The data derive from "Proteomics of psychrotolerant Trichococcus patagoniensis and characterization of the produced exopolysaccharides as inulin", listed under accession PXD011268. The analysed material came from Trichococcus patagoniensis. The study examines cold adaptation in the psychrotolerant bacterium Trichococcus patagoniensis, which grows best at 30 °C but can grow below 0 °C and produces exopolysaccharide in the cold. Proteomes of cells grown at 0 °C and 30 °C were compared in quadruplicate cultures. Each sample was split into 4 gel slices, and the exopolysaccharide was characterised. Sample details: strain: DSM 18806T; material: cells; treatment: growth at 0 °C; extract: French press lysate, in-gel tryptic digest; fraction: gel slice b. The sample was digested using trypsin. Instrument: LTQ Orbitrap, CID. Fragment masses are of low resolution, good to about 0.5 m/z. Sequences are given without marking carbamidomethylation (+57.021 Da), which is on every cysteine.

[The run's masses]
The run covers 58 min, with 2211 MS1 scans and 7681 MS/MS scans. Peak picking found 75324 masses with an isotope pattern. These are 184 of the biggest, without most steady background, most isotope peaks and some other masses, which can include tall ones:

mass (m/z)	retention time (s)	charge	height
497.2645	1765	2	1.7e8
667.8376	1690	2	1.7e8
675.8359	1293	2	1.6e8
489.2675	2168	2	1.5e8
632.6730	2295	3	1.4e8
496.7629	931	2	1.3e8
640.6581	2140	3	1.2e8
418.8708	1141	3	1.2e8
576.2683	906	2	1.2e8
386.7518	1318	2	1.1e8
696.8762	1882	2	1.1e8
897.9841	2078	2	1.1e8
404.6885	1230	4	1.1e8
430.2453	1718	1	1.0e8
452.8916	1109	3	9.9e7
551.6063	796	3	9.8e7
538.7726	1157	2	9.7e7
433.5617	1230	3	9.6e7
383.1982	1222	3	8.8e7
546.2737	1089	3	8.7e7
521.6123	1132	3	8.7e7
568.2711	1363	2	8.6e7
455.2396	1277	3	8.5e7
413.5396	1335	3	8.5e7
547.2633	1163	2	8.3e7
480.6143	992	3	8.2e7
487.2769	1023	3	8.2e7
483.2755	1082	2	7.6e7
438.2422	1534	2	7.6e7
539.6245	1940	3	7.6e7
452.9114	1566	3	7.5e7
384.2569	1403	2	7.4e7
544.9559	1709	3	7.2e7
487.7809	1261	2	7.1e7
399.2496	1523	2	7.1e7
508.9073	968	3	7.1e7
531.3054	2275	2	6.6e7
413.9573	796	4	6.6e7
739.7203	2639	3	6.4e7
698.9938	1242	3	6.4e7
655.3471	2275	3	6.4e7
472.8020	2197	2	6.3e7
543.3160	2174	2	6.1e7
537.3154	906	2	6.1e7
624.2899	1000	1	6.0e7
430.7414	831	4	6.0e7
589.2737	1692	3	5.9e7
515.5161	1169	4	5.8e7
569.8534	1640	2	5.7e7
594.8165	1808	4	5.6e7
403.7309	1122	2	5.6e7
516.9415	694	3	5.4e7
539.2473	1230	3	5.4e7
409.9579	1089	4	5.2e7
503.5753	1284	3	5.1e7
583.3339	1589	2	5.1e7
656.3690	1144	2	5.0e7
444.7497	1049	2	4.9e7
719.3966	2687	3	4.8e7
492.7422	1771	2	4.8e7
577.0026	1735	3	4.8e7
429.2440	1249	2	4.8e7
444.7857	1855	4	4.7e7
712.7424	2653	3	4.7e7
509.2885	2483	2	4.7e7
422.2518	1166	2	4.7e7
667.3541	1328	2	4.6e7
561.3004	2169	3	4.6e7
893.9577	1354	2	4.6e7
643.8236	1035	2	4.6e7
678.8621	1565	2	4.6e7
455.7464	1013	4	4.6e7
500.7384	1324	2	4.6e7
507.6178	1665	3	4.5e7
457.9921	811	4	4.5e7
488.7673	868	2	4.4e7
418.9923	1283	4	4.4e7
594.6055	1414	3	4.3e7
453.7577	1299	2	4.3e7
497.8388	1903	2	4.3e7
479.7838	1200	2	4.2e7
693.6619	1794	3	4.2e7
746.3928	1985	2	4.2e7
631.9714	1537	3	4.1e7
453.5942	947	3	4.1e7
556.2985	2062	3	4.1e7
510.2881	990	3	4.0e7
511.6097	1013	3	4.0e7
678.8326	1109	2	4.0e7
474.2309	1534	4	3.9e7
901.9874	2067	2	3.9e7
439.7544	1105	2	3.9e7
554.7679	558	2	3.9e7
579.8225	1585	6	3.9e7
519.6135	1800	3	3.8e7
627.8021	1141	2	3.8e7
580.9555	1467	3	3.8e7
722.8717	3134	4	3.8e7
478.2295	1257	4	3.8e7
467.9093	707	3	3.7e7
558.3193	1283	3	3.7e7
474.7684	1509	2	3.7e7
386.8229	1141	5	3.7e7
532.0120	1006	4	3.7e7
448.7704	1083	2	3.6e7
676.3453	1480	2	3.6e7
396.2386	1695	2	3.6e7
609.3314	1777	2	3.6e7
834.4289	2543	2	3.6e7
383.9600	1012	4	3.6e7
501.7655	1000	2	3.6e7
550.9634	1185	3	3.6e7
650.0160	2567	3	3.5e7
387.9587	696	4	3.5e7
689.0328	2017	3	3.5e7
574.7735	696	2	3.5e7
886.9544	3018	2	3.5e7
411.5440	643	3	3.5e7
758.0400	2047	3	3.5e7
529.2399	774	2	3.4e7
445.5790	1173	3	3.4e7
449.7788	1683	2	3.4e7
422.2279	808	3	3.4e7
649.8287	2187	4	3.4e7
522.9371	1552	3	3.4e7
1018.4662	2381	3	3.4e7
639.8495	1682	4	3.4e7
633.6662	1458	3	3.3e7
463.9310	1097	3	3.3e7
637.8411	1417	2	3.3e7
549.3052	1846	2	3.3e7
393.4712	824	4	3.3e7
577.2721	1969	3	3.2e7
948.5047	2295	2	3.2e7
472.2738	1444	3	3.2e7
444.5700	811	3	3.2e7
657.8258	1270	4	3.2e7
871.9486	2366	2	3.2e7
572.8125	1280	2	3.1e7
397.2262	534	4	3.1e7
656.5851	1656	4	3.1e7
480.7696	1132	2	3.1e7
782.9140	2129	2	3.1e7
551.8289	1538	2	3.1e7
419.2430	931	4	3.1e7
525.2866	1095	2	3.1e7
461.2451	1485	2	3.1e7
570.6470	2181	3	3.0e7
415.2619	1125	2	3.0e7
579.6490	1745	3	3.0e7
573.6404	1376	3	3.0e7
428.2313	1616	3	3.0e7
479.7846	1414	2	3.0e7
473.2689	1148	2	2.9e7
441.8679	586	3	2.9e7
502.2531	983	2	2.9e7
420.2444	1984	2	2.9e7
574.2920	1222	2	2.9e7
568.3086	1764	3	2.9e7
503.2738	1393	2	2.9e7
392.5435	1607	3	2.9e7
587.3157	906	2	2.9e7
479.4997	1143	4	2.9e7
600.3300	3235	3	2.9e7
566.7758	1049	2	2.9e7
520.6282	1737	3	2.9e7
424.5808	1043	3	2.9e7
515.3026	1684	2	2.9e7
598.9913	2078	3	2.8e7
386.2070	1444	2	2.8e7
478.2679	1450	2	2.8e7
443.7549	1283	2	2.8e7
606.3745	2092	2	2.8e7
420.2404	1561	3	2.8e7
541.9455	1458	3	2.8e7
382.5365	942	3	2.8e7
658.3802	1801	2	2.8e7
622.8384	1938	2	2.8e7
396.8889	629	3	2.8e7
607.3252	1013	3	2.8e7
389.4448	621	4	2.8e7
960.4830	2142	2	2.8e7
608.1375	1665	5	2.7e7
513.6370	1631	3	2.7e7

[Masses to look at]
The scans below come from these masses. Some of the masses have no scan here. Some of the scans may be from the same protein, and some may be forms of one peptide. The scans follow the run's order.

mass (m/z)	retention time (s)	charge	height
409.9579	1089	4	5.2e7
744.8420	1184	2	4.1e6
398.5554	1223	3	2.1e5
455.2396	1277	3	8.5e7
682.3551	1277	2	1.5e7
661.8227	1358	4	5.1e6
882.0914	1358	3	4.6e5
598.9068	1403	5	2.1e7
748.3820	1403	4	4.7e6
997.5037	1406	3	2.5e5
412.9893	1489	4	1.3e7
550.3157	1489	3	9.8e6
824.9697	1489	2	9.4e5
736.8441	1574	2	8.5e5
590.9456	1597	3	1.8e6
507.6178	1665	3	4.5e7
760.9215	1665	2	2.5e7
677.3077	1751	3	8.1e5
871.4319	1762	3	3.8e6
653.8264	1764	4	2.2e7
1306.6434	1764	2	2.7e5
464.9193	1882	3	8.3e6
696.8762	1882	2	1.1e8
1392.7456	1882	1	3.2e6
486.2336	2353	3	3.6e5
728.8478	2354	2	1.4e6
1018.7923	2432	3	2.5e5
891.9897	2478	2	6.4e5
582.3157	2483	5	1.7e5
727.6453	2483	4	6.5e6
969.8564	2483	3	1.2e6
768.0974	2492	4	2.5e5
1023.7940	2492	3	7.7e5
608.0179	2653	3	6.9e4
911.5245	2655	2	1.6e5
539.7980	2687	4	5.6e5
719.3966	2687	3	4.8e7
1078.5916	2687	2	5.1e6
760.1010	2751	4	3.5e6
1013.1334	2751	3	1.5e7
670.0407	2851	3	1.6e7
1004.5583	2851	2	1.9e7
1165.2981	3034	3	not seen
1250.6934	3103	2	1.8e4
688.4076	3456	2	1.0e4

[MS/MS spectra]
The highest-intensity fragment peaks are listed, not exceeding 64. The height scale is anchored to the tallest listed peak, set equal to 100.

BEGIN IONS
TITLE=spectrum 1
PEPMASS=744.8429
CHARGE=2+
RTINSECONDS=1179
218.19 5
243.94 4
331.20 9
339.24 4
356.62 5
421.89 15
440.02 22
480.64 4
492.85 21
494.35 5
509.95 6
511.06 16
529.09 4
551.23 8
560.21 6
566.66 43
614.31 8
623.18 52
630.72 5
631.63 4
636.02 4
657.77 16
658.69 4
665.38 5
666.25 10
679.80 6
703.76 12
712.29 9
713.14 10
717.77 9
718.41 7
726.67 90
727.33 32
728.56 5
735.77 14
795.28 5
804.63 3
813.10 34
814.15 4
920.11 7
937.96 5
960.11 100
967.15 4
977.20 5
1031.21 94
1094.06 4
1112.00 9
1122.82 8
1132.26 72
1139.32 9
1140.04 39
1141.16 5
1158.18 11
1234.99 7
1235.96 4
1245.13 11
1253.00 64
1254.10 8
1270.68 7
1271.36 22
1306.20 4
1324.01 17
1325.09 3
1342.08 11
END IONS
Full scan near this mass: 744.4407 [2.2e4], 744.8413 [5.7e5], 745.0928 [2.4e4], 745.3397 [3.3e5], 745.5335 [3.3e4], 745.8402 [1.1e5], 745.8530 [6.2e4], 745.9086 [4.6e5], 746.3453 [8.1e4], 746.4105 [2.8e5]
Likeliest peptide: ENLTAM(+15.99)M(+15.99)DGYIAK
Estimated probability: 99%
From: Formate acetyltransferase (C8U37_10827, A0A2T5IKY9)
Assigned peaks:
mz,ion
243.94,b2
331.20,y3
440.02,b4-H2O
480.64,y8²⁺
511.06,b5-H2O
529.09,b5
551.23,y5
566.66,y10²⁺
614.31,y11-H2O²⁺
623.18,y11²⁺
666.25,y6
735.77,p-H2O²⁺
813.10,y7
814.15,y7 13C
920.11,b8-H2O
937.96,b8
960.11,y8
967.15,a9
977.20,b9-H2O
1031.21,y9
1132.26,y10
1158.18,b10
1245.13,y11
1271.36,b11
1342.08,b12

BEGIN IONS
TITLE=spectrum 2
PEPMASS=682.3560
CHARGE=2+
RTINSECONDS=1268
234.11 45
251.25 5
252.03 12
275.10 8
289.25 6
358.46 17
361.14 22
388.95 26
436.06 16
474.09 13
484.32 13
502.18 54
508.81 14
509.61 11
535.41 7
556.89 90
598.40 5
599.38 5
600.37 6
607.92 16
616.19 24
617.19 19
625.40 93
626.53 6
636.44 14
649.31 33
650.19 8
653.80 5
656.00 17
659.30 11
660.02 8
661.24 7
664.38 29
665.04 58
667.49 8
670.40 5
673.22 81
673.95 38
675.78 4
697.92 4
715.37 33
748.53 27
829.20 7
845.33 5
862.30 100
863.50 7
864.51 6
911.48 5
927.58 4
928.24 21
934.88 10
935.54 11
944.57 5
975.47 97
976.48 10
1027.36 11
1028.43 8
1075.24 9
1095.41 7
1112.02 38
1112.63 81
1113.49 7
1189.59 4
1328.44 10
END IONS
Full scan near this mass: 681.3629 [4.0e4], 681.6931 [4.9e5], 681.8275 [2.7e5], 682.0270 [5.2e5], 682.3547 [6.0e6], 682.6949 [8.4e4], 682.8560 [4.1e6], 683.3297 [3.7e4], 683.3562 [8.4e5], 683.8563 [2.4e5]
Likeliest peptide: GGHHLNVNVFNR
Estimated probability: 99%
From: Formate acetyltransferase (C8U37_10827, A0A2T5IKY9)
Assigned peaks:
mz,ion
234.11,b3-H2O
252.03,b3
289.25,y2
358.46,b7²⁺
361.14,a4
388.95,b4
436.06,y3
474.09,a5
484.32,b5-H2O
502.18,b5
535.41,y4
556.89,y9²⁺
598.40,b6-H2O
616.19,b6
625.40,y10²⁺
649.31,y5
650.19,y5 13C
653.80,y11²⁺
673.22,p-H2O²⁺
715.37,b7
748.53,y6
829.20,b8
845.33,y7-NH3
862.30,y7
863.50,y7 13C
911.48,b9-NH3
928.24,b9
975.47,y8
976.48,y8 13C
1075.24,b10
1095.41,y9-NH3
1112.63,y9
1113.49,y9 13C
1189.59,b11

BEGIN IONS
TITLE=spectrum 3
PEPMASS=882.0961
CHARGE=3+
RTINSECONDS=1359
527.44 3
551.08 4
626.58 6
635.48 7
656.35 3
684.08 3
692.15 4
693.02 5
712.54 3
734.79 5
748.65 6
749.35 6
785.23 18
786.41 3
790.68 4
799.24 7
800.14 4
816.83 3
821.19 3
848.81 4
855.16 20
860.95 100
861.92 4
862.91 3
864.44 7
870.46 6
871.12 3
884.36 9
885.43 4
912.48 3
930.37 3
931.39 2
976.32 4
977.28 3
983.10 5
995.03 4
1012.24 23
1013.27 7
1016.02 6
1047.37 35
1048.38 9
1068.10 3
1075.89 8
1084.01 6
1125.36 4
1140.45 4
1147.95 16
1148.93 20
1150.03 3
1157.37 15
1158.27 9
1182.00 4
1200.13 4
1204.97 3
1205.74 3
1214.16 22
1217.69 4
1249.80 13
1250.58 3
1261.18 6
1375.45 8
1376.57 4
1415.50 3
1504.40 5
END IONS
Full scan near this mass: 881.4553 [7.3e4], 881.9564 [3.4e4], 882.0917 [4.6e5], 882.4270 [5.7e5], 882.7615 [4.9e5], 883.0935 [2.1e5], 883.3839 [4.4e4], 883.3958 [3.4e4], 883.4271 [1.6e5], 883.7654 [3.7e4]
Likeliest peptide: ALGREEEVQKENLTAM(+15.99)M(+31.99)DGYIAK
Estimated probability: 85%
From: Formate acetyltransferase (C8U37_10827, A0A2T5IKY9)
Assigned peaks:
mz,ion
656.35,b6
785.23,b7
786.41,b7 13C
816.83,y14²⁺
884.36,b8
885.43,b8 13C
930.37,y16²⁺
976.32,y8
977.28,y8 13C
995.03,y17²⁺
1012.24,b9
1013.27,b9 13C
1047.37,y9
1048.38,y9 13C
1075.89,b19²⁺
1140.45,b10
1148.93,b20-NH3²⁺ or b20-H2O²⁺
1157.37,b20²⁺
1214.16,b21²⁺
1249.80,b22²⁺
1375.45,y12
1376.57,y12 13C

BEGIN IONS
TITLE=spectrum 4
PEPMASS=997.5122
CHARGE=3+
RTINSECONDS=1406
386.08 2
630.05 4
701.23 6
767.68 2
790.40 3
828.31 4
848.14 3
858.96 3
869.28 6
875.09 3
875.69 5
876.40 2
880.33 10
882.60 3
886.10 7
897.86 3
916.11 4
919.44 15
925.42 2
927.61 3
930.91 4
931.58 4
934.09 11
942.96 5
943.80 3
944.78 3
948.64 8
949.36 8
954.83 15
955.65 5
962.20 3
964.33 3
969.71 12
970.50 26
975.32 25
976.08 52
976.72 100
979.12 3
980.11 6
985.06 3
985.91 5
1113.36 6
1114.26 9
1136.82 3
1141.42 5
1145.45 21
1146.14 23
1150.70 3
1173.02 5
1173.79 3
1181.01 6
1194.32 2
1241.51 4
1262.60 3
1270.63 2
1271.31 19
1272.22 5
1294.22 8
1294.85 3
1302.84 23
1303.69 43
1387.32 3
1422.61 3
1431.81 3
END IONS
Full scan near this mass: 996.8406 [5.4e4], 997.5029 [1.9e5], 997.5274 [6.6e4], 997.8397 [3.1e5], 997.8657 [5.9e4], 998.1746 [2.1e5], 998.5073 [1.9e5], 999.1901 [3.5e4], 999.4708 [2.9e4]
Likeliest peptide: KAGEPFAPGANPM(+15.99)HGRDTHGALASLSSVAK
Estimated probability: 90%
From: Formate acetyltransferase (C8U37_10827, A0A2T5IKY9)
Assigned peaks:
mz,ion
701.23,b7
927.61,y18²⁺
954.83,y29³⁺
976.08,y19²⁺
1145.45,y23²⁺
1150.70,b23²⁺
1181.01,y24²⁺
1194.32,b24²⁺
1294.22,b26²⁺ or y26-H2O²⁺
1431.81,y29²⁺

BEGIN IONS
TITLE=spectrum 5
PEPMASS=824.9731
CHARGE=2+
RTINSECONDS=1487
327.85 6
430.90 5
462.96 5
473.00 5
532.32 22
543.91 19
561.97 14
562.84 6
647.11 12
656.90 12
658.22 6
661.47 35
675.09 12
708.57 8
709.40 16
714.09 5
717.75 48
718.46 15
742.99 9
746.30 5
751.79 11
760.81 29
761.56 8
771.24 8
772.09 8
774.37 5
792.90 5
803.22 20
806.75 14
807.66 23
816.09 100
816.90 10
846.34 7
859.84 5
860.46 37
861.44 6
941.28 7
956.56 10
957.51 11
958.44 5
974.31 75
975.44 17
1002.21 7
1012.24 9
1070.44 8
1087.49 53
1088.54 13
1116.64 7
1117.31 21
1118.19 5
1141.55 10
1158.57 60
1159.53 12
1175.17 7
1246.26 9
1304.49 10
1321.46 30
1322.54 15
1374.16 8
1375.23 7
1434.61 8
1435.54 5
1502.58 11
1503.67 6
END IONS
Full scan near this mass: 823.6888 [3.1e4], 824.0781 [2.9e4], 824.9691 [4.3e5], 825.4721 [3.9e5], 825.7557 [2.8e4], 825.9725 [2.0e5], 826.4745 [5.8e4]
Likeliest peptide: TLLYAINGGVDEKKK
Estimated probability: 99%
From: Formate acetyltransferase (C8U37_10827, A0A2T5IKY9)
Assigned peaks:
mz,ion
327.85,b3
462.96,a4
473.00,b4-H2O
532.32,y4
543.91,b5-H2O or y10²⁺
561.97,b5
562.84,b5 13C
647.11,y5
661.47,y12²⁺
675.09,b6
717.75,y13²⁺
746.30,y6
751.79,b14²⁺
771.24,b7-H2O
774.37,y14²⁺
803.22,y7
816.09,p-H2O²⁺
846.34,b8
860.46,y8
861.44,y8 13C
974.31,y9
975.44,y9 13C
1002.21,b10
1070.44,y10-NH3
1087.49,y10
1088.54,y10 13C
1117.31,b11
1118.19,b11 13C
1141.55,y11-NH3
1158.57,y11
1159.53,y11 13C
1246.26,b12
1304.49,y12-NH3
1321.46,y12
1322.54,y12 13C
1434.61,y13
1435.54,y13 13C
1502.58,b14
1503.67,b14 13C

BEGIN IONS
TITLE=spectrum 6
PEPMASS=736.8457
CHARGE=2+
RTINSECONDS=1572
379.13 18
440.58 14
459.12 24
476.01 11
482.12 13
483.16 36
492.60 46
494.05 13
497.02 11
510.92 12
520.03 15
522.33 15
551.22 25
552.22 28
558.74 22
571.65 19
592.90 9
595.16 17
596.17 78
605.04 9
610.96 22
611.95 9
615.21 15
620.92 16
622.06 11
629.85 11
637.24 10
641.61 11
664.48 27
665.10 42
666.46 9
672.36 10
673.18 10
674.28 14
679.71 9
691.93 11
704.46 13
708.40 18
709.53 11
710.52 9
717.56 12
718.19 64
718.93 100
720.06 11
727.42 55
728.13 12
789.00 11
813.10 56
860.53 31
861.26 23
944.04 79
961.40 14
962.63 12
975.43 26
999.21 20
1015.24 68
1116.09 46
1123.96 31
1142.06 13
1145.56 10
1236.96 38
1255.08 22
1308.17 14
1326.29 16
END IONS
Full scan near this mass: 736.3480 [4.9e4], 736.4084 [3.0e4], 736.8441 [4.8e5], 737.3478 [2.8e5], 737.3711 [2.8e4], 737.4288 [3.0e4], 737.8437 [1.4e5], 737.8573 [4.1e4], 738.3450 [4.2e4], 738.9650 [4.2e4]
Relative to scan 1, this peptide measures about 15.99 Da lighter. Shared peaks include scan 1's y5 and y7. Moved by the same mass: that scan's b10 to 1142.06, b11 to 1255.08, b12 to 1326.29, y8 to 944.04, y9 to 1015.24.
Likeliest peptide: ENLTAMM(+15.99)DGYIAK
Estimated probability: 95%
From: Formate acetyltransferase (C8U37_10827, A0A2T5IKY9)
Assigned peaks:
mz,ion
476.01,y4-H2O
494.05,y4
510.92,b5-H2O
551.22,y5
558.74,y10²⁺
615.21,y11²⁺
727.42,p-H2O²⁺
789.00,b7-H2O
813.10,y7
944.04,y8
1015.24,y9
1116.09,y10
1142.06,b10
1255.08,b11
1326.29,b12

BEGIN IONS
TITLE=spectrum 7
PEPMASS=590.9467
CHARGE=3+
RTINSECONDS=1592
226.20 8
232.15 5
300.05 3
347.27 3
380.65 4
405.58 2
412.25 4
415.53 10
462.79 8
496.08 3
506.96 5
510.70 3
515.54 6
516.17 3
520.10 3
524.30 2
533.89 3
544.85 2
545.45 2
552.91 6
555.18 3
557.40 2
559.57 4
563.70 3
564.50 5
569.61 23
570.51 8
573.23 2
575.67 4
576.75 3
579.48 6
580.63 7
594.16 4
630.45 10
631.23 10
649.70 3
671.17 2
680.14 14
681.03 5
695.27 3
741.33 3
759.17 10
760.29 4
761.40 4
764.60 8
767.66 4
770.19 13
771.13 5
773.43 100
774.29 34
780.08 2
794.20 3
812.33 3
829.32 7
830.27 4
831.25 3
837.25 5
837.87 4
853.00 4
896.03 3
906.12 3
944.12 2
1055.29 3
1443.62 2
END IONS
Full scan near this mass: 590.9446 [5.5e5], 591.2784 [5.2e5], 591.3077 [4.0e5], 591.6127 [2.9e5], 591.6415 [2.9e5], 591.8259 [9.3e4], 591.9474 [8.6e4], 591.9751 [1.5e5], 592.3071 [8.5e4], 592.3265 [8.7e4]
Likeliest peptide: PQWVTESIAGM(+15.99)AHDGR
Estimated probability: 99%
From: Formate acetyltransferase (C8U37_10827, A0A2T5IKY9)
Assigned peaks:
mz,ion
226.20,b2
232.15,y2
347.27,y3
412.25,b3
415.53,y8²⁺ or y12-NH3³⁺
555.18,y5
631.23,y12²⁺
680.14,y13²⁺
759.17,y7
760.29,y7 13C
770.19,b14²⁺
773.43,y14²⁺

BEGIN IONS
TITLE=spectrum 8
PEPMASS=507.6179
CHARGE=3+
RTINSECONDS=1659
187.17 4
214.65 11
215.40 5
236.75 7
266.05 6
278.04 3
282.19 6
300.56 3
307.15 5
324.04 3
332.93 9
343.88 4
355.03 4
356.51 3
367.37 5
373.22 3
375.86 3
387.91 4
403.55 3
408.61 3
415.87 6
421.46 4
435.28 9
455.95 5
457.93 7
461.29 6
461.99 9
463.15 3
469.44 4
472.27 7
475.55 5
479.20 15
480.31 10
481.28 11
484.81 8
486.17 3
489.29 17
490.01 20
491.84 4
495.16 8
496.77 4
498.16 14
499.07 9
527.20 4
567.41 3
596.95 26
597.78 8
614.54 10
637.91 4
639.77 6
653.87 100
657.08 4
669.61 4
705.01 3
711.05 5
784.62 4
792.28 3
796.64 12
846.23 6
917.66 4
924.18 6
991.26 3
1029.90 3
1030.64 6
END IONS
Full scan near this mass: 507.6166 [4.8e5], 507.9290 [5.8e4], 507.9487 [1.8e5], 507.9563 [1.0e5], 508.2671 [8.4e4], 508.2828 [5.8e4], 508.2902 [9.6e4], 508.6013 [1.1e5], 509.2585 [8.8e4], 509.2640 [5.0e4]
Likeliest peptide: TLLYAINGGVDEKK
Estimated probability: 90%
From: Formate acetyltransferase (C8U37_10827, A0A2T5IKY9)
Assigned peaks:
mz,ion
187.17,a2
653.87,y12²⁺
1030.64,y10

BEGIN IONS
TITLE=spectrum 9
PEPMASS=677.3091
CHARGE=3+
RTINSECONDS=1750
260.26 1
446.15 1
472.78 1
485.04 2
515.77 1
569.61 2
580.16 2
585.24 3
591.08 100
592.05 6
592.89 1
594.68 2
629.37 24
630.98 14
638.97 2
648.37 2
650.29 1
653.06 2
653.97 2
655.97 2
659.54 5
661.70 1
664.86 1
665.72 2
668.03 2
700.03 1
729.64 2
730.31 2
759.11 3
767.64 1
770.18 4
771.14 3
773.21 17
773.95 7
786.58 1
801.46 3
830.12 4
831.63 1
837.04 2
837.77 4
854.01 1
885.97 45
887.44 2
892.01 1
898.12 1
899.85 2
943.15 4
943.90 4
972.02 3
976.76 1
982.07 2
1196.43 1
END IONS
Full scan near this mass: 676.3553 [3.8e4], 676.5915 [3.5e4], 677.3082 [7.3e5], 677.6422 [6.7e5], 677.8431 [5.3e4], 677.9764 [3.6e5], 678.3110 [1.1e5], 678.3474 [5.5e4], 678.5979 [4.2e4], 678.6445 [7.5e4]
Relative to scan 7, the neutral mass is about 259.09 Da heavier. Shared peaks include scan 7's y7, y12²⁺ and y14²⁺.
Likeliest peptide: SGDPQWVTESIAGM(+15.99)AHDGR
Estimated probability: 98%
From: Formate acetyltransferase (C8U37_10827, A0A2T5IKY9)
Assigned peaks:
mz,ion
591.08,y16³⁺
629.37,y17³⁺
630.98,y12²⁺
648.37,y18³⁺
759.11,y7
770.18,b7
771.14,b7 13C
773.21,y14²⁺
830.12,y8
837.77,y15²⁺
885.97,y16²⁺
972.02,y18²⁺

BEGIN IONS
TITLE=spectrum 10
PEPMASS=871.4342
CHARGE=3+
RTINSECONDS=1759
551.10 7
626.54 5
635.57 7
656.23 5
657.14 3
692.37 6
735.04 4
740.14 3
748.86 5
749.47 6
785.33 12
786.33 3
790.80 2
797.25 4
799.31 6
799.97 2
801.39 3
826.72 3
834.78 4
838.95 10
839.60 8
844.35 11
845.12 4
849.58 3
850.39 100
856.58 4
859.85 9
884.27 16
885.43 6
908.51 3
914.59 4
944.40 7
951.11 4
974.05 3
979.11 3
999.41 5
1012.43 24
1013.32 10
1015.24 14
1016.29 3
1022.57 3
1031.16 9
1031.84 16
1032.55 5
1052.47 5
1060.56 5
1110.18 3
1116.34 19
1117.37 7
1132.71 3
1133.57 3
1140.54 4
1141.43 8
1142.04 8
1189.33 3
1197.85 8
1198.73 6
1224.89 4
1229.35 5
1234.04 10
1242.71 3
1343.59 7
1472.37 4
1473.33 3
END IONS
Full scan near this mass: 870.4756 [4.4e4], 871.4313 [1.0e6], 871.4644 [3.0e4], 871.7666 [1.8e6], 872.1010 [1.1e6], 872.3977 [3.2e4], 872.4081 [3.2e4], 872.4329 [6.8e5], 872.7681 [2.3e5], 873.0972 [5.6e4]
Relative to scan 3, this peptide measures about 31.99 Da lighter. Recurring here: that scan's b6, b7, b8, b9 and b10. Moved by the same mass, divided by the ion's charge: that scan's b20²⁺ to 1141.43, b21²⁺ to 1197.85, b22²⁺ to 1234.04, y8 to 944.40, y9 to 1015.24.
Likeliest peptide: ALGREEEVQKENLTAM(+15.99)MDGYIAK
Estimated probability: 90%
Alternatives: ALGREEEVQKENLTAMM(+15.99)DGYIAK, probability 10%
From: Formate acetyltransferase (C8U37_10827, A0A2T5IKY9)
Assigned peaks under the best match:
mz,ion
656.23,b6
692.37,b12²⁺
748.86,b13²⁺
785.33,b7
786.33,b7 13C
797.25,y7
834.78,b15²⁺
884.27,b8
885.43,b8 13C
908.51,b16²⁺
944.40,y8
974.05,b17²⁺
979.11,y17²⁺
1012.43,b9
1013.32,b9 13C
1015.24,y9
1016.29,y9 13C
1031.84,b18²⁺
1116.34,y10
1117.37,y10 13C
1140.54,b10
1141.43,b20²⁺
1197.85,b21²⁺
1229.35,y11
1234.04,b22²⁺
1343.59,y12

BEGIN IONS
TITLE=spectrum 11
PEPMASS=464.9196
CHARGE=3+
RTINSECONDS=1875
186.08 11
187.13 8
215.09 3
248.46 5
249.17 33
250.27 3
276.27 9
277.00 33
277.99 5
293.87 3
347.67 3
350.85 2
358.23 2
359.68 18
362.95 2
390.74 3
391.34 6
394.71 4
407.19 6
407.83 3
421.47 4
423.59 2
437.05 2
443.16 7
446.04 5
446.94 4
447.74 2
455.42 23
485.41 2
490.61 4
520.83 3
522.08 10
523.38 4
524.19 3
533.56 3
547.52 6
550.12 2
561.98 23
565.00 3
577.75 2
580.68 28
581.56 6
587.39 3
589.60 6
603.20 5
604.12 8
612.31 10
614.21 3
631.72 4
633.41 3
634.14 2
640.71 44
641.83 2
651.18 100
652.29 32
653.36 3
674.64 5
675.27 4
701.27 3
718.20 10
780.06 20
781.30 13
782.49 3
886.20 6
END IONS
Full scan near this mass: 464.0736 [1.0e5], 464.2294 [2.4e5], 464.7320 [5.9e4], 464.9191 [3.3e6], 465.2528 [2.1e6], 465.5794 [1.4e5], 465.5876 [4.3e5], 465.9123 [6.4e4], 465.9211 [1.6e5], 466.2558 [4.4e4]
Relative to scan 5, the neutral mass is about 256.19 Da lighter. The peaks in common include that scan's b6. Moved by the same mass: that scan's y4 to 276.27 (y2 here), y9 to 718.20 (y7 here).
Likeliest peptide: TLLYAINGGVDEK
Estimated probability: 99%
From: Formate acetyltransferase (C8U37_10827, A0A2T5IKY9)
Assigned peaks:
mz,ion
215.09,b2
276.27,y2
359.68,y7²⁺
675.27,b6
718.20,y7

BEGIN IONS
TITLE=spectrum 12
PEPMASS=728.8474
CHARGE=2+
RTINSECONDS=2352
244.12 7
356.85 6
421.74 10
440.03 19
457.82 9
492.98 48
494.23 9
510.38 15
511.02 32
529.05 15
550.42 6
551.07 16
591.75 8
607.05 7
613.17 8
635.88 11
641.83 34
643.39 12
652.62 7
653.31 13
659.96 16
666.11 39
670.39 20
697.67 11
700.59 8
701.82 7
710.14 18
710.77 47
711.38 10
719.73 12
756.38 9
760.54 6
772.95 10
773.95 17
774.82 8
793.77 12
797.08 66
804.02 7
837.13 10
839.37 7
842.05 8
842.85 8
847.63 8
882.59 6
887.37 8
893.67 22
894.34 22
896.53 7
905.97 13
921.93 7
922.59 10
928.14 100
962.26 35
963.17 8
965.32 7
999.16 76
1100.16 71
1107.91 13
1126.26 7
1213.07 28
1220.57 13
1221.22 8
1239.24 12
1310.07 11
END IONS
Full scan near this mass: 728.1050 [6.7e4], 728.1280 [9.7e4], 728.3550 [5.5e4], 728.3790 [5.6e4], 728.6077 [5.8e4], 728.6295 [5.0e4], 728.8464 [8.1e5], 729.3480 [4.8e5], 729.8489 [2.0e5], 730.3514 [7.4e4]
Against scan 6, this peptide measures about 16.00 Da lighter. Recurring here: scan 6's y5. Shifted by that mass: that scan's b10 to 1126.26, b11 to 1239.24, y7 to 797.08, y8 to 928.14, y9 to 999.16.
Likeliest peptide: ENLTAMMDGYIAK
Estimated probability: 99%
From: Formate acetyltransferase (C8U37_10827, A0A2T5IKY9)
Assigned peaks:
mz,ion
356.85,b3
440.03,b4-H2O
457.82,b4
511.02,b5-H2O
529.05,b5
550.42,y10²⁺
551.07,y5
607.05,y11²⁺
659.96,b6
666.11,y6
719.73,p-H2O²⁺
773.95,b7-NH3
774.82,b7-NH3 13C
797.08,y7
905.97,b8
928.14,y8
999.16,y9
1100.16,y10
1126.26,b10
1221.22,b11-H2O
1239.24,b11

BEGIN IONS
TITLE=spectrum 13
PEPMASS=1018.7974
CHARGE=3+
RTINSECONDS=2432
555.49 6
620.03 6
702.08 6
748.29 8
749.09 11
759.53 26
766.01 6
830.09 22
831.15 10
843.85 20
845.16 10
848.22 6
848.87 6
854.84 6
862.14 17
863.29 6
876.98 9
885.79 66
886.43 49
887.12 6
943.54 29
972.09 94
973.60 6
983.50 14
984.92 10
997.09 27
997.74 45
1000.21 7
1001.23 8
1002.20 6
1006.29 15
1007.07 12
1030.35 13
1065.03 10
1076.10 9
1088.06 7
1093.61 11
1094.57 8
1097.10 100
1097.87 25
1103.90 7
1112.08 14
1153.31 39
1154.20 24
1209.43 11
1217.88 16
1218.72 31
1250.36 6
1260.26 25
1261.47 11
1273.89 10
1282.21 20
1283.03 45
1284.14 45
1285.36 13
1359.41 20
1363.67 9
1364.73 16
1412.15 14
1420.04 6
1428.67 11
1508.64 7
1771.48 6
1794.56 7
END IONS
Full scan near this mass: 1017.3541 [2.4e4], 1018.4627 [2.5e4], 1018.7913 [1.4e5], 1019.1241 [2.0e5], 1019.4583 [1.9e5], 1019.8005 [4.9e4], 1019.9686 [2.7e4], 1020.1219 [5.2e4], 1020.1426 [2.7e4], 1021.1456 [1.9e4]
Likeliest peptide: TPEYQELYSGDPQWVTESIAGM(+15.99)AHDGR picked at isotope +1
Estimated probability: 60%
Alternatives: TPEYQ(+0.98)ELYSGDPQWVTESIAGM(+15.99)AHDGR, probability 20%
From: Formate acetyltransferase (C8U37_10827, A0A2T5IKY9), if the peptide is right
Assigned peaks under the best match:
mz,ion
702.08,y6
748.29,b6
830.09,y8
831.15,y8 13C
885.79,y16²⁺
943.54,y17²⁺
972.09,y18²⁺
984.92,y26³⁺
1006.29,b8-H2O or y19-H2O²⁺
1030.35,y10
1097.10,y20²⁺
1153.31,y21²⁺
1217.88,y22²⁺
1250.36,b22²⁺
1260.26,y12
1282.21,y23²⁺
1359.41,y13
1363.67,y24²⁺
1508.64,b13

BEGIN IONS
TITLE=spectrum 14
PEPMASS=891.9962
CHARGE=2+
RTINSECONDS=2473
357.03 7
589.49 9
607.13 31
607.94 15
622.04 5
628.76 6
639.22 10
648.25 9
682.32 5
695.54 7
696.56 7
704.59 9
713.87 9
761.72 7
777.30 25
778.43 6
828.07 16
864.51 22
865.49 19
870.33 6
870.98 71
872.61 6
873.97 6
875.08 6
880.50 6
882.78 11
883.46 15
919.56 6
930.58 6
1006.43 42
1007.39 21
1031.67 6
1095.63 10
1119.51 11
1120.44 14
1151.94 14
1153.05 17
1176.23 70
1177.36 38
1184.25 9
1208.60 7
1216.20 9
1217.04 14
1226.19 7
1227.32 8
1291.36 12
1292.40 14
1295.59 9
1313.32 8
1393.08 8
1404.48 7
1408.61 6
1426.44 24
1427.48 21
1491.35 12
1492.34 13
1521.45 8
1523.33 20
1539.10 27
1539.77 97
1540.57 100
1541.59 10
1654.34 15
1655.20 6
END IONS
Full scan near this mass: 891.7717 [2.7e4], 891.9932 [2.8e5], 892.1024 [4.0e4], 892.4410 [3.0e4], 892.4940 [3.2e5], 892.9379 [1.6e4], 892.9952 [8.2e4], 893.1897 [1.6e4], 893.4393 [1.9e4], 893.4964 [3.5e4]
Likeliest peptide: KYSLDGISNTFSIIPK
Estimated probability: 99%
From: Formate acetyltransferase (C8U37_10827, A0A2T5IKY9)
Assigned peaks:
mz,ion
357.03,y3
607.13,b5
607.94,b5 13C
713.87,b13²⁺
777.30,b7
778.43,b7 13C
828.07,y15²⁺
864.51,b8
882.78,p-H2O²⁺
919.56,y8
1006.43,y9
1007.39,y9 13C
1119.51,y10
1176.23,y11
1177.36,y11 13C
1208.60,b11-H2O
1291.36,y12
1295.59,b12-H2O
1313.32,b12
1404.48,y13
1408.61,b13-H2O
1426.44,b13
1427.48,b13 13C
1539.77,b14
1540.57,b14 13C

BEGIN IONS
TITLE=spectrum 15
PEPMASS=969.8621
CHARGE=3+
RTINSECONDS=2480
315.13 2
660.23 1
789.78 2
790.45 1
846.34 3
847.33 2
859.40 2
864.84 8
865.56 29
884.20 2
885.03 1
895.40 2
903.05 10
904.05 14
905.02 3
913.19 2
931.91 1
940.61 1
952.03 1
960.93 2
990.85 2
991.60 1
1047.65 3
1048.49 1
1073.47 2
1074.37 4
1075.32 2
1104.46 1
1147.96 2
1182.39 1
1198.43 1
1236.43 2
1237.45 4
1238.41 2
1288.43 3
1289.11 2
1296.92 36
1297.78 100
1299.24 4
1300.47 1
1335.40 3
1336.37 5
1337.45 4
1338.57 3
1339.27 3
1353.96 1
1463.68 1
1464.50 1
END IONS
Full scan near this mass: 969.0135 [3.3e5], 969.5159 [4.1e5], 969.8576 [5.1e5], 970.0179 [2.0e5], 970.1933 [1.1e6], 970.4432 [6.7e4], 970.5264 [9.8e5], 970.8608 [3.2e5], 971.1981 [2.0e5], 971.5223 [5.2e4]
Likeliest peptide: NSIPTTSILTITSNVVYGKKTGSTPDGR
Estimated probability: 99%
From: Formate acetyltransferase (C8U37_10827, A0A2T5IKY9)
Assigned peaks:
mz,ion
789.78,y15²⁺
865.56,y25³⁺
884.20,y17²⁺
903.05,b17²⁺ or y26³⁺
990.85,y19²⁺
1047.65,y20²⁺
1147.96,y22²⁺
1288.43,y25-H2O²⁺
1296.92,y25²⁺

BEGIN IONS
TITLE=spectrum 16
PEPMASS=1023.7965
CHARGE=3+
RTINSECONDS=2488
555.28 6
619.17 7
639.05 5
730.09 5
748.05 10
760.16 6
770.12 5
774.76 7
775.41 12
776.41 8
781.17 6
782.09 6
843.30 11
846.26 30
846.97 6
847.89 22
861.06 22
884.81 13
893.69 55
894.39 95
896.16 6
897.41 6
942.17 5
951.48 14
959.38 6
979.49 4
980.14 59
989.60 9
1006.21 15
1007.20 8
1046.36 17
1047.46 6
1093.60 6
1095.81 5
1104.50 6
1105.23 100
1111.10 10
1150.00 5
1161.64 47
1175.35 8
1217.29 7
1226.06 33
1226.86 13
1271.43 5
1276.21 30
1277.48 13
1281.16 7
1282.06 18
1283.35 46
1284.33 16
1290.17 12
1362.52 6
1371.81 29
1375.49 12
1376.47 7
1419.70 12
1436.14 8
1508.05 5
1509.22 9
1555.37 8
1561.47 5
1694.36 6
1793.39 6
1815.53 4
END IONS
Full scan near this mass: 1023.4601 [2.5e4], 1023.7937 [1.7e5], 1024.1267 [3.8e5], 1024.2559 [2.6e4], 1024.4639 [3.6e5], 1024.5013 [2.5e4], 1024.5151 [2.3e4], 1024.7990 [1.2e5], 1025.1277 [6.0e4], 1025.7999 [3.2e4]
Likeliest peptide: TPEYQELYSGDPQWVTESIAGM(+31.99)AHDGR
Estimated probability: 85%
From: Formate acetyltransferase (C8U37_10827, A0A2T5IKY9)
Assigned peaks:
mz,ion
555.28,y5
619.17,b5
730.09,b6-H2O
748.05,b6
774.76,y21³⁺
775.41,y7
781.17,y14²⁺
843.30,b7-H2O
846.26,y8
847.89,b14²⁺
884.81,y16-H2O²⁺
894.39,y16²⁺
897.41,b15²⁺
951.48,y17²⁺
959.38,y9
980.14,y18²⁺
1006.21,b8-H2O
1007.20,b8-H2O 13C
1046.36,y10
1047.46,y10 13C
1105.23,y20²⁺
1161.64,y21²⁺
1175.35,y11
1226.06,y22²⁺
1276.21,y12
1283.35,b11
1284.33,b11 13C
1290.17,y23²⁺
1371.81,y24²⁺
1375.49,y13
1376.47,y13 13C
1419.70,b25²⁺
1436.14,y25²⁺
1561.47,y14

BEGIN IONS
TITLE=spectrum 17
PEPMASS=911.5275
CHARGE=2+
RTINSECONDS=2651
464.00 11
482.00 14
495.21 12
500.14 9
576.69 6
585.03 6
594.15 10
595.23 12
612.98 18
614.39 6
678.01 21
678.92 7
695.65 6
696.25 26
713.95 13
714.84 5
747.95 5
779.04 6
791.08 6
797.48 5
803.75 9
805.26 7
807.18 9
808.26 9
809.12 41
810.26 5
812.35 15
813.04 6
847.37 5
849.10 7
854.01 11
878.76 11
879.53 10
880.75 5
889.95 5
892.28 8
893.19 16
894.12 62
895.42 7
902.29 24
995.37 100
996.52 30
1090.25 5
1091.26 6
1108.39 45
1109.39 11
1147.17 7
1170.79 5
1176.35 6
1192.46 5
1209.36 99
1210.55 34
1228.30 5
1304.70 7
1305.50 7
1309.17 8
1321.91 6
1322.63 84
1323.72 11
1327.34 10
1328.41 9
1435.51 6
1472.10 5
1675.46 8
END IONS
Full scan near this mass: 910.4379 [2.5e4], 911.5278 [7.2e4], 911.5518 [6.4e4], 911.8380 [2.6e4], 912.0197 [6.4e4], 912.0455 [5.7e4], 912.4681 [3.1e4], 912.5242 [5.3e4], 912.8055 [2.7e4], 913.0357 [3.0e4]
Likeliest peptide: PTTSILTITSNVVYGKK
Estimated probability: 99%
From: Formate acetyltransferase (C8U37_10827, A0A2T5IKY9)
Assigned peaks:
mz,ion
482.00,b5-H2O
495.21,y4
500.14,b5
585.03,a6
594.15,y5
595.23,b6-H2O
612.98,b6
696.25,b7-H2O
713.95,b7
714.84,b7 13C
807.18,y7
809.12,b8-H2O
810.26,b8-H2O 13C
812.35,y15²⁺
854.01,y16-H2O²⁺
894.12,y8
902.29,p-H2O²⁺
995.37,y9
996.52,y9 13C
1090.25,y10-H2O
1091.26,y10-NH3
1108.39,y10
1109.39,y10 13C
1192.46,y11-NH3
1209.36,y11
1210.55,y11 13C
1228.30,b12
1322.63,y12
1323.72,y12 13C
1327.34,b13
1328.41,b13 13C
1435.51,y13

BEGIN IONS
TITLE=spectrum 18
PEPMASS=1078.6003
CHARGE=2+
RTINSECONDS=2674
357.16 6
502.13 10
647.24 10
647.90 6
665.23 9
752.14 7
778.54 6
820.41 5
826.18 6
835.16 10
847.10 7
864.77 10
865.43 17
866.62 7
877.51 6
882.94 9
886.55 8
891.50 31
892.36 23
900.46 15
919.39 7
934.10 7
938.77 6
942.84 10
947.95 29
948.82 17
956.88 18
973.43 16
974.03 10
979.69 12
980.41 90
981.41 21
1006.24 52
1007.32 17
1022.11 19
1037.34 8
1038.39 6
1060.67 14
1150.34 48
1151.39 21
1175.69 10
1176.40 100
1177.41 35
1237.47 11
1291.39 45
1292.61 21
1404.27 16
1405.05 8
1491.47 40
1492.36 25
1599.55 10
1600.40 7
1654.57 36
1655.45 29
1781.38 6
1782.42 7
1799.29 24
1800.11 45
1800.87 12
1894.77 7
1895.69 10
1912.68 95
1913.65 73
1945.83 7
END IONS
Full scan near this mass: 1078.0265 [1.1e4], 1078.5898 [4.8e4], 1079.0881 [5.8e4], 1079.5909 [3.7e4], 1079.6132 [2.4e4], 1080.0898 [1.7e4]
Compared with scan 14, this peptide measures about 373.21 Da heavier. Shared peaks include that scan's y3, y8, y9, y11, y12 and y13. Moved by the same mass, divided by the ion's charge: that scan's b5 to 980.41 (b8 here), b7 to 1150.34 (b10 here), b8 to 1237.47 (b11 here), b13²⁺ to 900.46 (b16²⁺ here), b14 to 1912.68 (b17 here).
Likeliest peptide: IPYKYSLDGISNTFSIIPK
Estimated probability: 99%
From: Formate acetyltransferase (C8U37_10827, A0A2T5IKY9)
Assigned peaks:
mz,ion
357.16,y3
502.13,b4
647.24,b5-H2O
647.90,b5-NH3
665.23,b5
752.14,b6
847.10,b7-H2O
865.43,b7
866.62,b7 13C
882.94,y16-H2O²⁺
891.50,y16²⁺ or b16-H2O²⁺
900.46,b16²⁺
919.39,y8
956.88,b17²⁺
973.43,y17²⁺
980.41,b8
981.41,b8 13C
1006.24,y9
1007.32,y9 13C
1022.11,y18²⁺
1037.34,b9
1038.39,b9 13C
1150.34,b10
1151.39,b10 13C
1176.40,y11
1177.41,y11 13C
1237.47,b11
1291.39,y12
1404.27,y13
1491.47,y14
1492.36,y14 13C
1599.55,b14
1600.40,b14 13C
1654.57,y15
1655.45,y15 13C
1894.77,b17-H2O
1895.69,b17-NH3
1912.68,b17
1913.65,b17 13C
1945.83,y17

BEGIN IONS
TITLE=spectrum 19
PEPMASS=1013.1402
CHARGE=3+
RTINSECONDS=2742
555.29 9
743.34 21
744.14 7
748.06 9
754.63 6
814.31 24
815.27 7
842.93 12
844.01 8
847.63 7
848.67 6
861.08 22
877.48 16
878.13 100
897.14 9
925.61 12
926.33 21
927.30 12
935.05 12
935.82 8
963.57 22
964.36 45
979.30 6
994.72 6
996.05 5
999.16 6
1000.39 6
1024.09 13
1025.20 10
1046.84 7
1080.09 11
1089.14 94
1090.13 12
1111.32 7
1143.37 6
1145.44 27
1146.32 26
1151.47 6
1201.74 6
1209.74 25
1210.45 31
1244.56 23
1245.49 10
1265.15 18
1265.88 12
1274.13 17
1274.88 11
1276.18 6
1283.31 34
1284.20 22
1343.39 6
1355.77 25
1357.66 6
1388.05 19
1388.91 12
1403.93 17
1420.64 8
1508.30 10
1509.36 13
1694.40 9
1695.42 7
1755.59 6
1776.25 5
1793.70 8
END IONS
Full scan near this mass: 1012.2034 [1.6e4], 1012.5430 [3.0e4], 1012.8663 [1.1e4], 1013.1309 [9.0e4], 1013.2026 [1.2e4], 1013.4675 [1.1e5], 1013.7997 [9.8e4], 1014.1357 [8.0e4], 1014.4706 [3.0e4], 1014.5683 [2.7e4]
Against scan 16, the neutral mass is about 31.97 Da lighter. Recurring here: that scan's b6, b11, b14²⁺, b15²⁺ and y5. Shifted by that mass, divided by the ion's charge: that scan's b25²⁺ to 1403.93, y7 to 743.34, y8 to 814.31, y11 to 1143.37, y12 to 1244.56.
Likeliest peptide: TPEYQELYSGDPQWVTESIAGMAHDGR
Estimated probability: 99%
From: Formate acetyltransferase (C8U37_10827, A0A2T5IKY9)
Assigned peaks:
mz,ion
555.29,y5
743.34,y7
744.14,y7 13C
748.06,b6
754.63,b13²⁺
814.31,y8
815.27,y8 13C
847.63,b14²⁺
861.08,b7
878.13,y16²⁺
897.14,b15²⁺
926.33,y17-H2O²⁺
964.36,y18²⁺
1046.84,b18-H2O²⁺
1080.09,y20-H2O²⁺
1089.14,y20²⁺
1111.32,b9
1143.37,y11
1145.44,y21²⁺
1151.47,b10-NH3
1210.45,y22²⁺
1244.56,y12
1245.49,y12 13C
1274.13,y23²⁺
1283.31,b11
1284.20,b11 13C
1343.39,y13
1355.77,y24²⁺
1403.93,b25²⁺
1793.70,b15

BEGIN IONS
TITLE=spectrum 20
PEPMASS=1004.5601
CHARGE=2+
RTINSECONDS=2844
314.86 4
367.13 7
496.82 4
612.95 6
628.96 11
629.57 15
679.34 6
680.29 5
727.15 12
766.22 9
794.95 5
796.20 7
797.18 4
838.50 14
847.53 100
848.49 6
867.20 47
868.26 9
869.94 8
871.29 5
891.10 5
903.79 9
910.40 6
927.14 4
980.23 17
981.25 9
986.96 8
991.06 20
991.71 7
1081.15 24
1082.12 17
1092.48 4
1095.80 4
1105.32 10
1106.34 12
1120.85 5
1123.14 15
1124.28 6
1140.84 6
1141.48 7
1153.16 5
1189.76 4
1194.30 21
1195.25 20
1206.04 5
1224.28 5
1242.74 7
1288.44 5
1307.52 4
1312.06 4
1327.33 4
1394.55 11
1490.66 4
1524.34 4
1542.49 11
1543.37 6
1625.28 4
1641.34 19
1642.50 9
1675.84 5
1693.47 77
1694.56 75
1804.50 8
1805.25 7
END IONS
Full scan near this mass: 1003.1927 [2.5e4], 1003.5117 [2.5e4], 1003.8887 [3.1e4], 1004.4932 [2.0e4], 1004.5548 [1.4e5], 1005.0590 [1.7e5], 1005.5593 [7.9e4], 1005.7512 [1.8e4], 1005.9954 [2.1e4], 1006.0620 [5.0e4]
Likeliest peptide: NSIPTTSILTITSNVVYGK
Estimated probability: 99%
From: Formate acetyltransferase (C8U37_10827, A0A2T5IKY9)
Assigned peaks:
mz,ion
314.86,b3
367.13,y3
766.22,y7
796.20,b8-H2O
847.53,y16²⁺
867.20,y8
868.26,y8 13C
903.79,y17²⁺
927.14,b9
980.23,y9
981.25,y9 13C
1081.15,y10
1082.12,y10 13C
1123.14,b11-H2O
1141.48,b11
1194.30,y11
1195.25,y11 13C
1224.28,b12-H2O
1307.52,y12
1394.55,y13
1542.49,b15
1543.37,b15 13C
1693.47,y16
1694.56,y16 13C
1804.50,b17

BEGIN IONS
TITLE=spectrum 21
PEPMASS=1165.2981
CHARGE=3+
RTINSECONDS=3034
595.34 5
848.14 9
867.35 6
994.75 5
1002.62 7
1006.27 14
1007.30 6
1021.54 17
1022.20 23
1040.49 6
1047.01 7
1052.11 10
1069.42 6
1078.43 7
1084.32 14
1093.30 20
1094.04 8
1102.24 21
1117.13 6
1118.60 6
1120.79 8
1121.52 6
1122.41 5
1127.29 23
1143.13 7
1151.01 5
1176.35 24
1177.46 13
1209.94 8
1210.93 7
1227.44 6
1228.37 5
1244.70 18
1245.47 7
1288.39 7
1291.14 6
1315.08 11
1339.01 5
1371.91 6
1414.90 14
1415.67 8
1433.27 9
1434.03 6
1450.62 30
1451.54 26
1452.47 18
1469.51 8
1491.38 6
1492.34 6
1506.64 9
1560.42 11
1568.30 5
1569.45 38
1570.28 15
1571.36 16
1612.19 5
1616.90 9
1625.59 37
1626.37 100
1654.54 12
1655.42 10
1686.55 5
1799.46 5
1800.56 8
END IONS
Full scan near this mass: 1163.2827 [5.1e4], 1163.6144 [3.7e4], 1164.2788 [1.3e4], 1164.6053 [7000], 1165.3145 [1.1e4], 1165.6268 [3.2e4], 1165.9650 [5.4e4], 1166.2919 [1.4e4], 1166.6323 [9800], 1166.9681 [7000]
Compared with scan 18, this peptide measures about 1337.69 Da heavier. Recurring here: scan 18's y9, y11, y14 and y15. Shifted by that mass, divided by the ion's charge: that scan's b16²⁺ to 1569.45 (b30²⁺ here), b17²⁺ to 1625.59 (b31²⁺ here).
Likeliest peptide: DTHGALASLSSVAKIPYKYSLDGISNTFSIIPK
Estimated probability: 99%
From: Formate acetyltransferase (C8U37_10827, A0A2T5IKY9)
Assigned peaks:
mz,ion
848.14,b9-H2O
1006.27,y9
1007.30,y9 13C
1022.20,b11-H2O or y18²⁺
1069.42,y19-H2O²⁺
1078.43,y19²⁺
1084.32,b31³⁺
1102.24,b21²⁺ or y10-NH3
1176.35,y11
1177.46,y11 13C
1227.44,y22²⁺
1244.70,b24²⁺
1315.08,y24²⁺
1414.90,y26²⁺
1450.62,y27²⁺
1491.38,y14
1492.34,y14 13C
1506.64,y28²⁺
1560.42,b30-H2O²⁺ or b30-NH3²⁺
1569.45,b30²⁺
1616.90,b31-H2O²⁺
1625.59,b31²⁺
1654.54,y15
1655.42,y15 13C

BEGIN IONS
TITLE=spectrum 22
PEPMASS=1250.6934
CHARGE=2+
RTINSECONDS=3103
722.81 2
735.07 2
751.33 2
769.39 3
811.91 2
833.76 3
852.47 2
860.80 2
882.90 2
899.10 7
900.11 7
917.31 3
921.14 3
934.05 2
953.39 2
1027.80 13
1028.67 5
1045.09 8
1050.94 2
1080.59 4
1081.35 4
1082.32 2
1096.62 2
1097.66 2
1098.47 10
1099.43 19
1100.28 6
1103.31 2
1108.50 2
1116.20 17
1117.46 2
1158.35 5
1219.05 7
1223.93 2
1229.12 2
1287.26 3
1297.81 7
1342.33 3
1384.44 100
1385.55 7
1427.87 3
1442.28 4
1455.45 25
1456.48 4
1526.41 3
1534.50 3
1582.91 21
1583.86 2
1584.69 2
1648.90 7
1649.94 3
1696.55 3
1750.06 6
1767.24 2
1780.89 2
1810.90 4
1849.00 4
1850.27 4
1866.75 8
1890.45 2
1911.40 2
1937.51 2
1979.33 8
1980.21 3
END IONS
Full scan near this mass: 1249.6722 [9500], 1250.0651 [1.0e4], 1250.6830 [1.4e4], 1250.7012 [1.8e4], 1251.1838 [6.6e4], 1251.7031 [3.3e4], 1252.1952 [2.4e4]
Likeliest peptide: FLNTLTNLGAAPEPNLTVLWSTK
Estimated probability: 90%
From: Formate acetyltransferase (C8U37_10827, A0A2T5IKY9)
Assigned peaks:
mz,ion
899.10,b8-H2O
900.11,b8-NH3
917.31,b8
1098.47,b11-H2O
1099.43,b11-NH3
1100.28,b11-NH3 13C
1116.20,b11
1158.35,y10
1342.33,b13
1384.44,y12
1385.55,y12 13C
1455.45,y13
1456.48,y13 13C
1526.41,y14
1696.55,y16
1866.75,b18

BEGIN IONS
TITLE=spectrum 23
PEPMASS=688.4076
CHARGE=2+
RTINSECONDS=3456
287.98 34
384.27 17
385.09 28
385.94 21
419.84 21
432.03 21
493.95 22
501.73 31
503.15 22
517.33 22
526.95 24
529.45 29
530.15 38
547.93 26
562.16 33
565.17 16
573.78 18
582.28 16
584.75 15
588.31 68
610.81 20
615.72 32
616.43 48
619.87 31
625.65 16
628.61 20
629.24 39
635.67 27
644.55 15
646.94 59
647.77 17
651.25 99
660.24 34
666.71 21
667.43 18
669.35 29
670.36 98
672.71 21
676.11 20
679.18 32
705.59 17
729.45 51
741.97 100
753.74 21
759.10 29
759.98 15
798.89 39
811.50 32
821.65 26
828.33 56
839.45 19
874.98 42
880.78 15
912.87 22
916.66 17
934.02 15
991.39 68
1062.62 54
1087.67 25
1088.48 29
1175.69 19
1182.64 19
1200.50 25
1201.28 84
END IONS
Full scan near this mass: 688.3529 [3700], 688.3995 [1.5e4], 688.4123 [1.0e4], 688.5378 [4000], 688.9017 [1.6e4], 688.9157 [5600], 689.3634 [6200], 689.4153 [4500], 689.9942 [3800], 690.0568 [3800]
Likeliest peptide: SILAYVLDNVLR
Estimated probability: 99%
From: Valine--tRNA ligase (valS, A0A2T5IR62)
Assigned peaks:
mz,ion
287.98,y2
385.09,b4
530.15,b5-H2O
588.31,y10²⁺
616.43,y5
629.24,b6-H2O
679.18,p-H2O²⁺
729.45,y6
828.33,y7
991.39,y8
1062.62,y9
1088.48,b10
1175.69,y10

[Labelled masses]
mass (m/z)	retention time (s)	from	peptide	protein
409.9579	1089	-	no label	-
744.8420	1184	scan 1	ENLTAM(+15.99)M(+15.99)DGYIAK	Formate acetyltransferase (A0A2T5IKY9)
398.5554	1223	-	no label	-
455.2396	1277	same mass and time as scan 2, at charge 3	GGHHLNVNVFNR	Formate acetyltransferase (A0A2T5IKY9)
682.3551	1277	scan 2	GGHHLNVNVFNR	Formate acetyltransferase (A0A2T5IKY9)
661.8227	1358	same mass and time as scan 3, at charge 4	ALGREEEVQKENLTAM(+15.99)M(+31.99)DGYIAK	Formate acetyltransferase (A0A2T5IKY9)
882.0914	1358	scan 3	ALGREEEVQKENLTAM(+15.99)M(+31.99)DGYIAK	Formate acetyltransferase (A0A2T5IKY9)
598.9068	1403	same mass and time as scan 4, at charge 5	KAGEPFAPGANPM(+15.99)HGRDTHGALASLSSVAK	Formate acetyltransferase (A0A2T5IKY9)
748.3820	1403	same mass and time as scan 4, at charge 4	KAGEPFAPGANPM(+15.99)HGRDTHGALASLSSVAK	Formate acetyltransferase (A0A2T5IKY9)
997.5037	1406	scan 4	KAGEPFAPGANPM(+15.99)HGRDTHGALASLSSVAK	Formate acetyltransferase (A0A2T5IKY9)
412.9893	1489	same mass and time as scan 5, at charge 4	TLLYAINGGVDEKKK	Formate acetyltransferase (A0A2T5IKY9)
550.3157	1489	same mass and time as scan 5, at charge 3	TLLYAINGGVDEKKK	Formate acetyltransferase (A0A2T5IKY9)
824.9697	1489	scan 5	TLLYAINGGVDEKKK	Formate acetyltransferase (A0A2T5IKY9)
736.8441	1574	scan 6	ENLTAMM(+15.99)DGYIAK	Formate acetyltransferase (A0A2T5IKY9)
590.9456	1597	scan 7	PQWVTESIAGM(+15.99)AHDGR	Formate acetyltransferase (A0A2T5IKY9)
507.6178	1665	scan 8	TLLYAINGGVDEKK	Formate acetyltransferase (A0A2T5IKY9)
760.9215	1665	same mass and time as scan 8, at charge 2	TLLYAINGGVDEKK	Formate acetyltransferase (A0A2T5IKY9)
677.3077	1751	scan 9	SGDPQWVTESIAGM(+15.99)AHDGR	Formate acetyltransferase (A0A2T5IKY9)
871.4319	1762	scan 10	ALGREEEVQKENLTAM(+15.99)MDGYIAK (site uncertain)	Formate acetyltransferase (A0A2T5IKY9)
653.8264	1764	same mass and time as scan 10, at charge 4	ALGREEEVQKENLTAM(+15.99)MDGYIAK (site uncertain)	Formate acetyltransferase (A0A2T5IKY9)
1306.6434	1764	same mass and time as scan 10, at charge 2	ALGREEEVQKENLTAM(+15.99)MDGYIAK (site uncertain)	Formate acetyltransferase (A0A2T5IKY9)
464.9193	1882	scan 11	TLLYAINGGVDEK	Formate acetyltransferase (A0A2T5IKY9)
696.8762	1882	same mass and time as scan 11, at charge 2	TLLYAINGGVDEK	Formate acetyltransferase (A0A2T5IKY9)
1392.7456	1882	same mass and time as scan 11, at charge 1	TLLYAINGGVDEK	Formate acetyltransferase (A0A2T5IKY9)
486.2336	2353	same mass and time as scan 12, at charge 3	ENLTAMMDGYIAK	Formate acetyltransferase (A0A2T5IKY9)
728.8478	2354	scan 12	ENLTAMMDGYIAK	Formate acetyltransferase (A0A2T5IKY9)
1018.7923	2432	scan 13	TPEYQELYSGDPQWVTESIAGM(+15.99)AHDGR picked at isotope +1 (uncertain)	Formate acetyltransferase (A0A2T5IKY9), if the peptide is right
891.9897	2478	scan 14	KYSLDGISNTFSIIPK	Formate acetyltransferase (A0A2T5IKY9)
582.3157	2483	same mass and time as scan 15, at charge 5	NSIPTTSILTITSNVVYGKKTGSTPDGR	Formate acetyltransferase (A0A2T5IKY9)
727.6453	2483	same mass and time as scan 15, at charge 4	NSIPTTSILTITSNVVYGKKTGSTPDGR	Formate acetyltransferase (A0A2T5IKY9)
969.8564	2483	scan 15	NSIPTTSILTITSNVVYGKKTGSTPDGR	Formate acetyltransferase (A0A2T5IKY9)
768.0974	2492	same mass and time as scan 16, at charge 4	TPEYQELYSGDPQWVTESIAGM(+31.99)AHDGR	Formate acetyltransferase (A0A2T5IKY9)
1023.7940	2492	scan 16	TPEYQELYSGDPQWVTESIAGM(+31.99)AHDGR	Formate acetyltransferase (A0A2T5IKY9)
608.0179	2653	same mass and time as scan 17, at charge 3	PTTSILTITSNVVYGKK	Formate acetyltransferase (A0A2T5IKY9)
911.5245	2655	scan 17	PTTSILTITSNVVYGKK	Formate acetyltransferase (A0A2T5IKY9)
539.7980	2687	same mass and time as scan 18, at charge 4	IPYKYSLDGISNTFSIIPK	Formate acetyltransferase (A0A2T5IKY9)
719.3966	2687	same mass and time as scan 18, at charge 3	IPYKYSLDGISNTFSIIPK	Formate acetyltransferase (A0A2T5IKY9)
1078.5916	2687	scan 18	IPYKYSLDGISNTFSIIPK	Formate acetyltransferase (A0A2T5IKY9)
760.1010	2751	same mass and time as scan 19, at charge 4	TPEYQELYSGDPQWVTESIAGMAHDGR	Formate acetyltransferase (A0A2T5IKY9)
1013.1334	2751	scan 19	TPEYQELYSGDPQWVTESIAGMAHDGR	Formate acetyltransferase (A0A2T5IKY9)
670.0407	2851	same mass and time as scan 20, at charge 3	NSIPTTSILTITSNVVYGK	Formate acetyltransferase (A0A2T5IKY9)
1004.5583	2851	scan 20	NSIPTTSILTITSNVVYGK	Formate acetyltransferase (A0A2T5IKY9)
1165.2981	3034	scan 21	DTHGALASLSSVAKIPYKYSLDGISNTFSIIPK	Formate acetyltransferase (A0A2T5IKY9)
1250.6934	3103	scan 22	FLNTLTNLGAAPEPNLTVLWSTK	Formate acetyltransferase (A0A2T5IKY9)
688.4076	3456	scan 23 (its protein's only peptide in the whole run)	SILAYVLDNVLR	valS (rests on one peptide)

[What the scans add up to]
- Scans 1, 2, 3, 4, 5, 6, 7, 8, 9, 10, 11, 12, 14, 15, 16, 17, 18, 19, 20, 21 and 22: 17 peptides of Formate acetyltransferase (C8U37_10827, A0A2T5IKY9). These scans cover residues 309-335, 345-367, 429-443 and 584-695 of its 742 residues. Scan 13 may belong here too.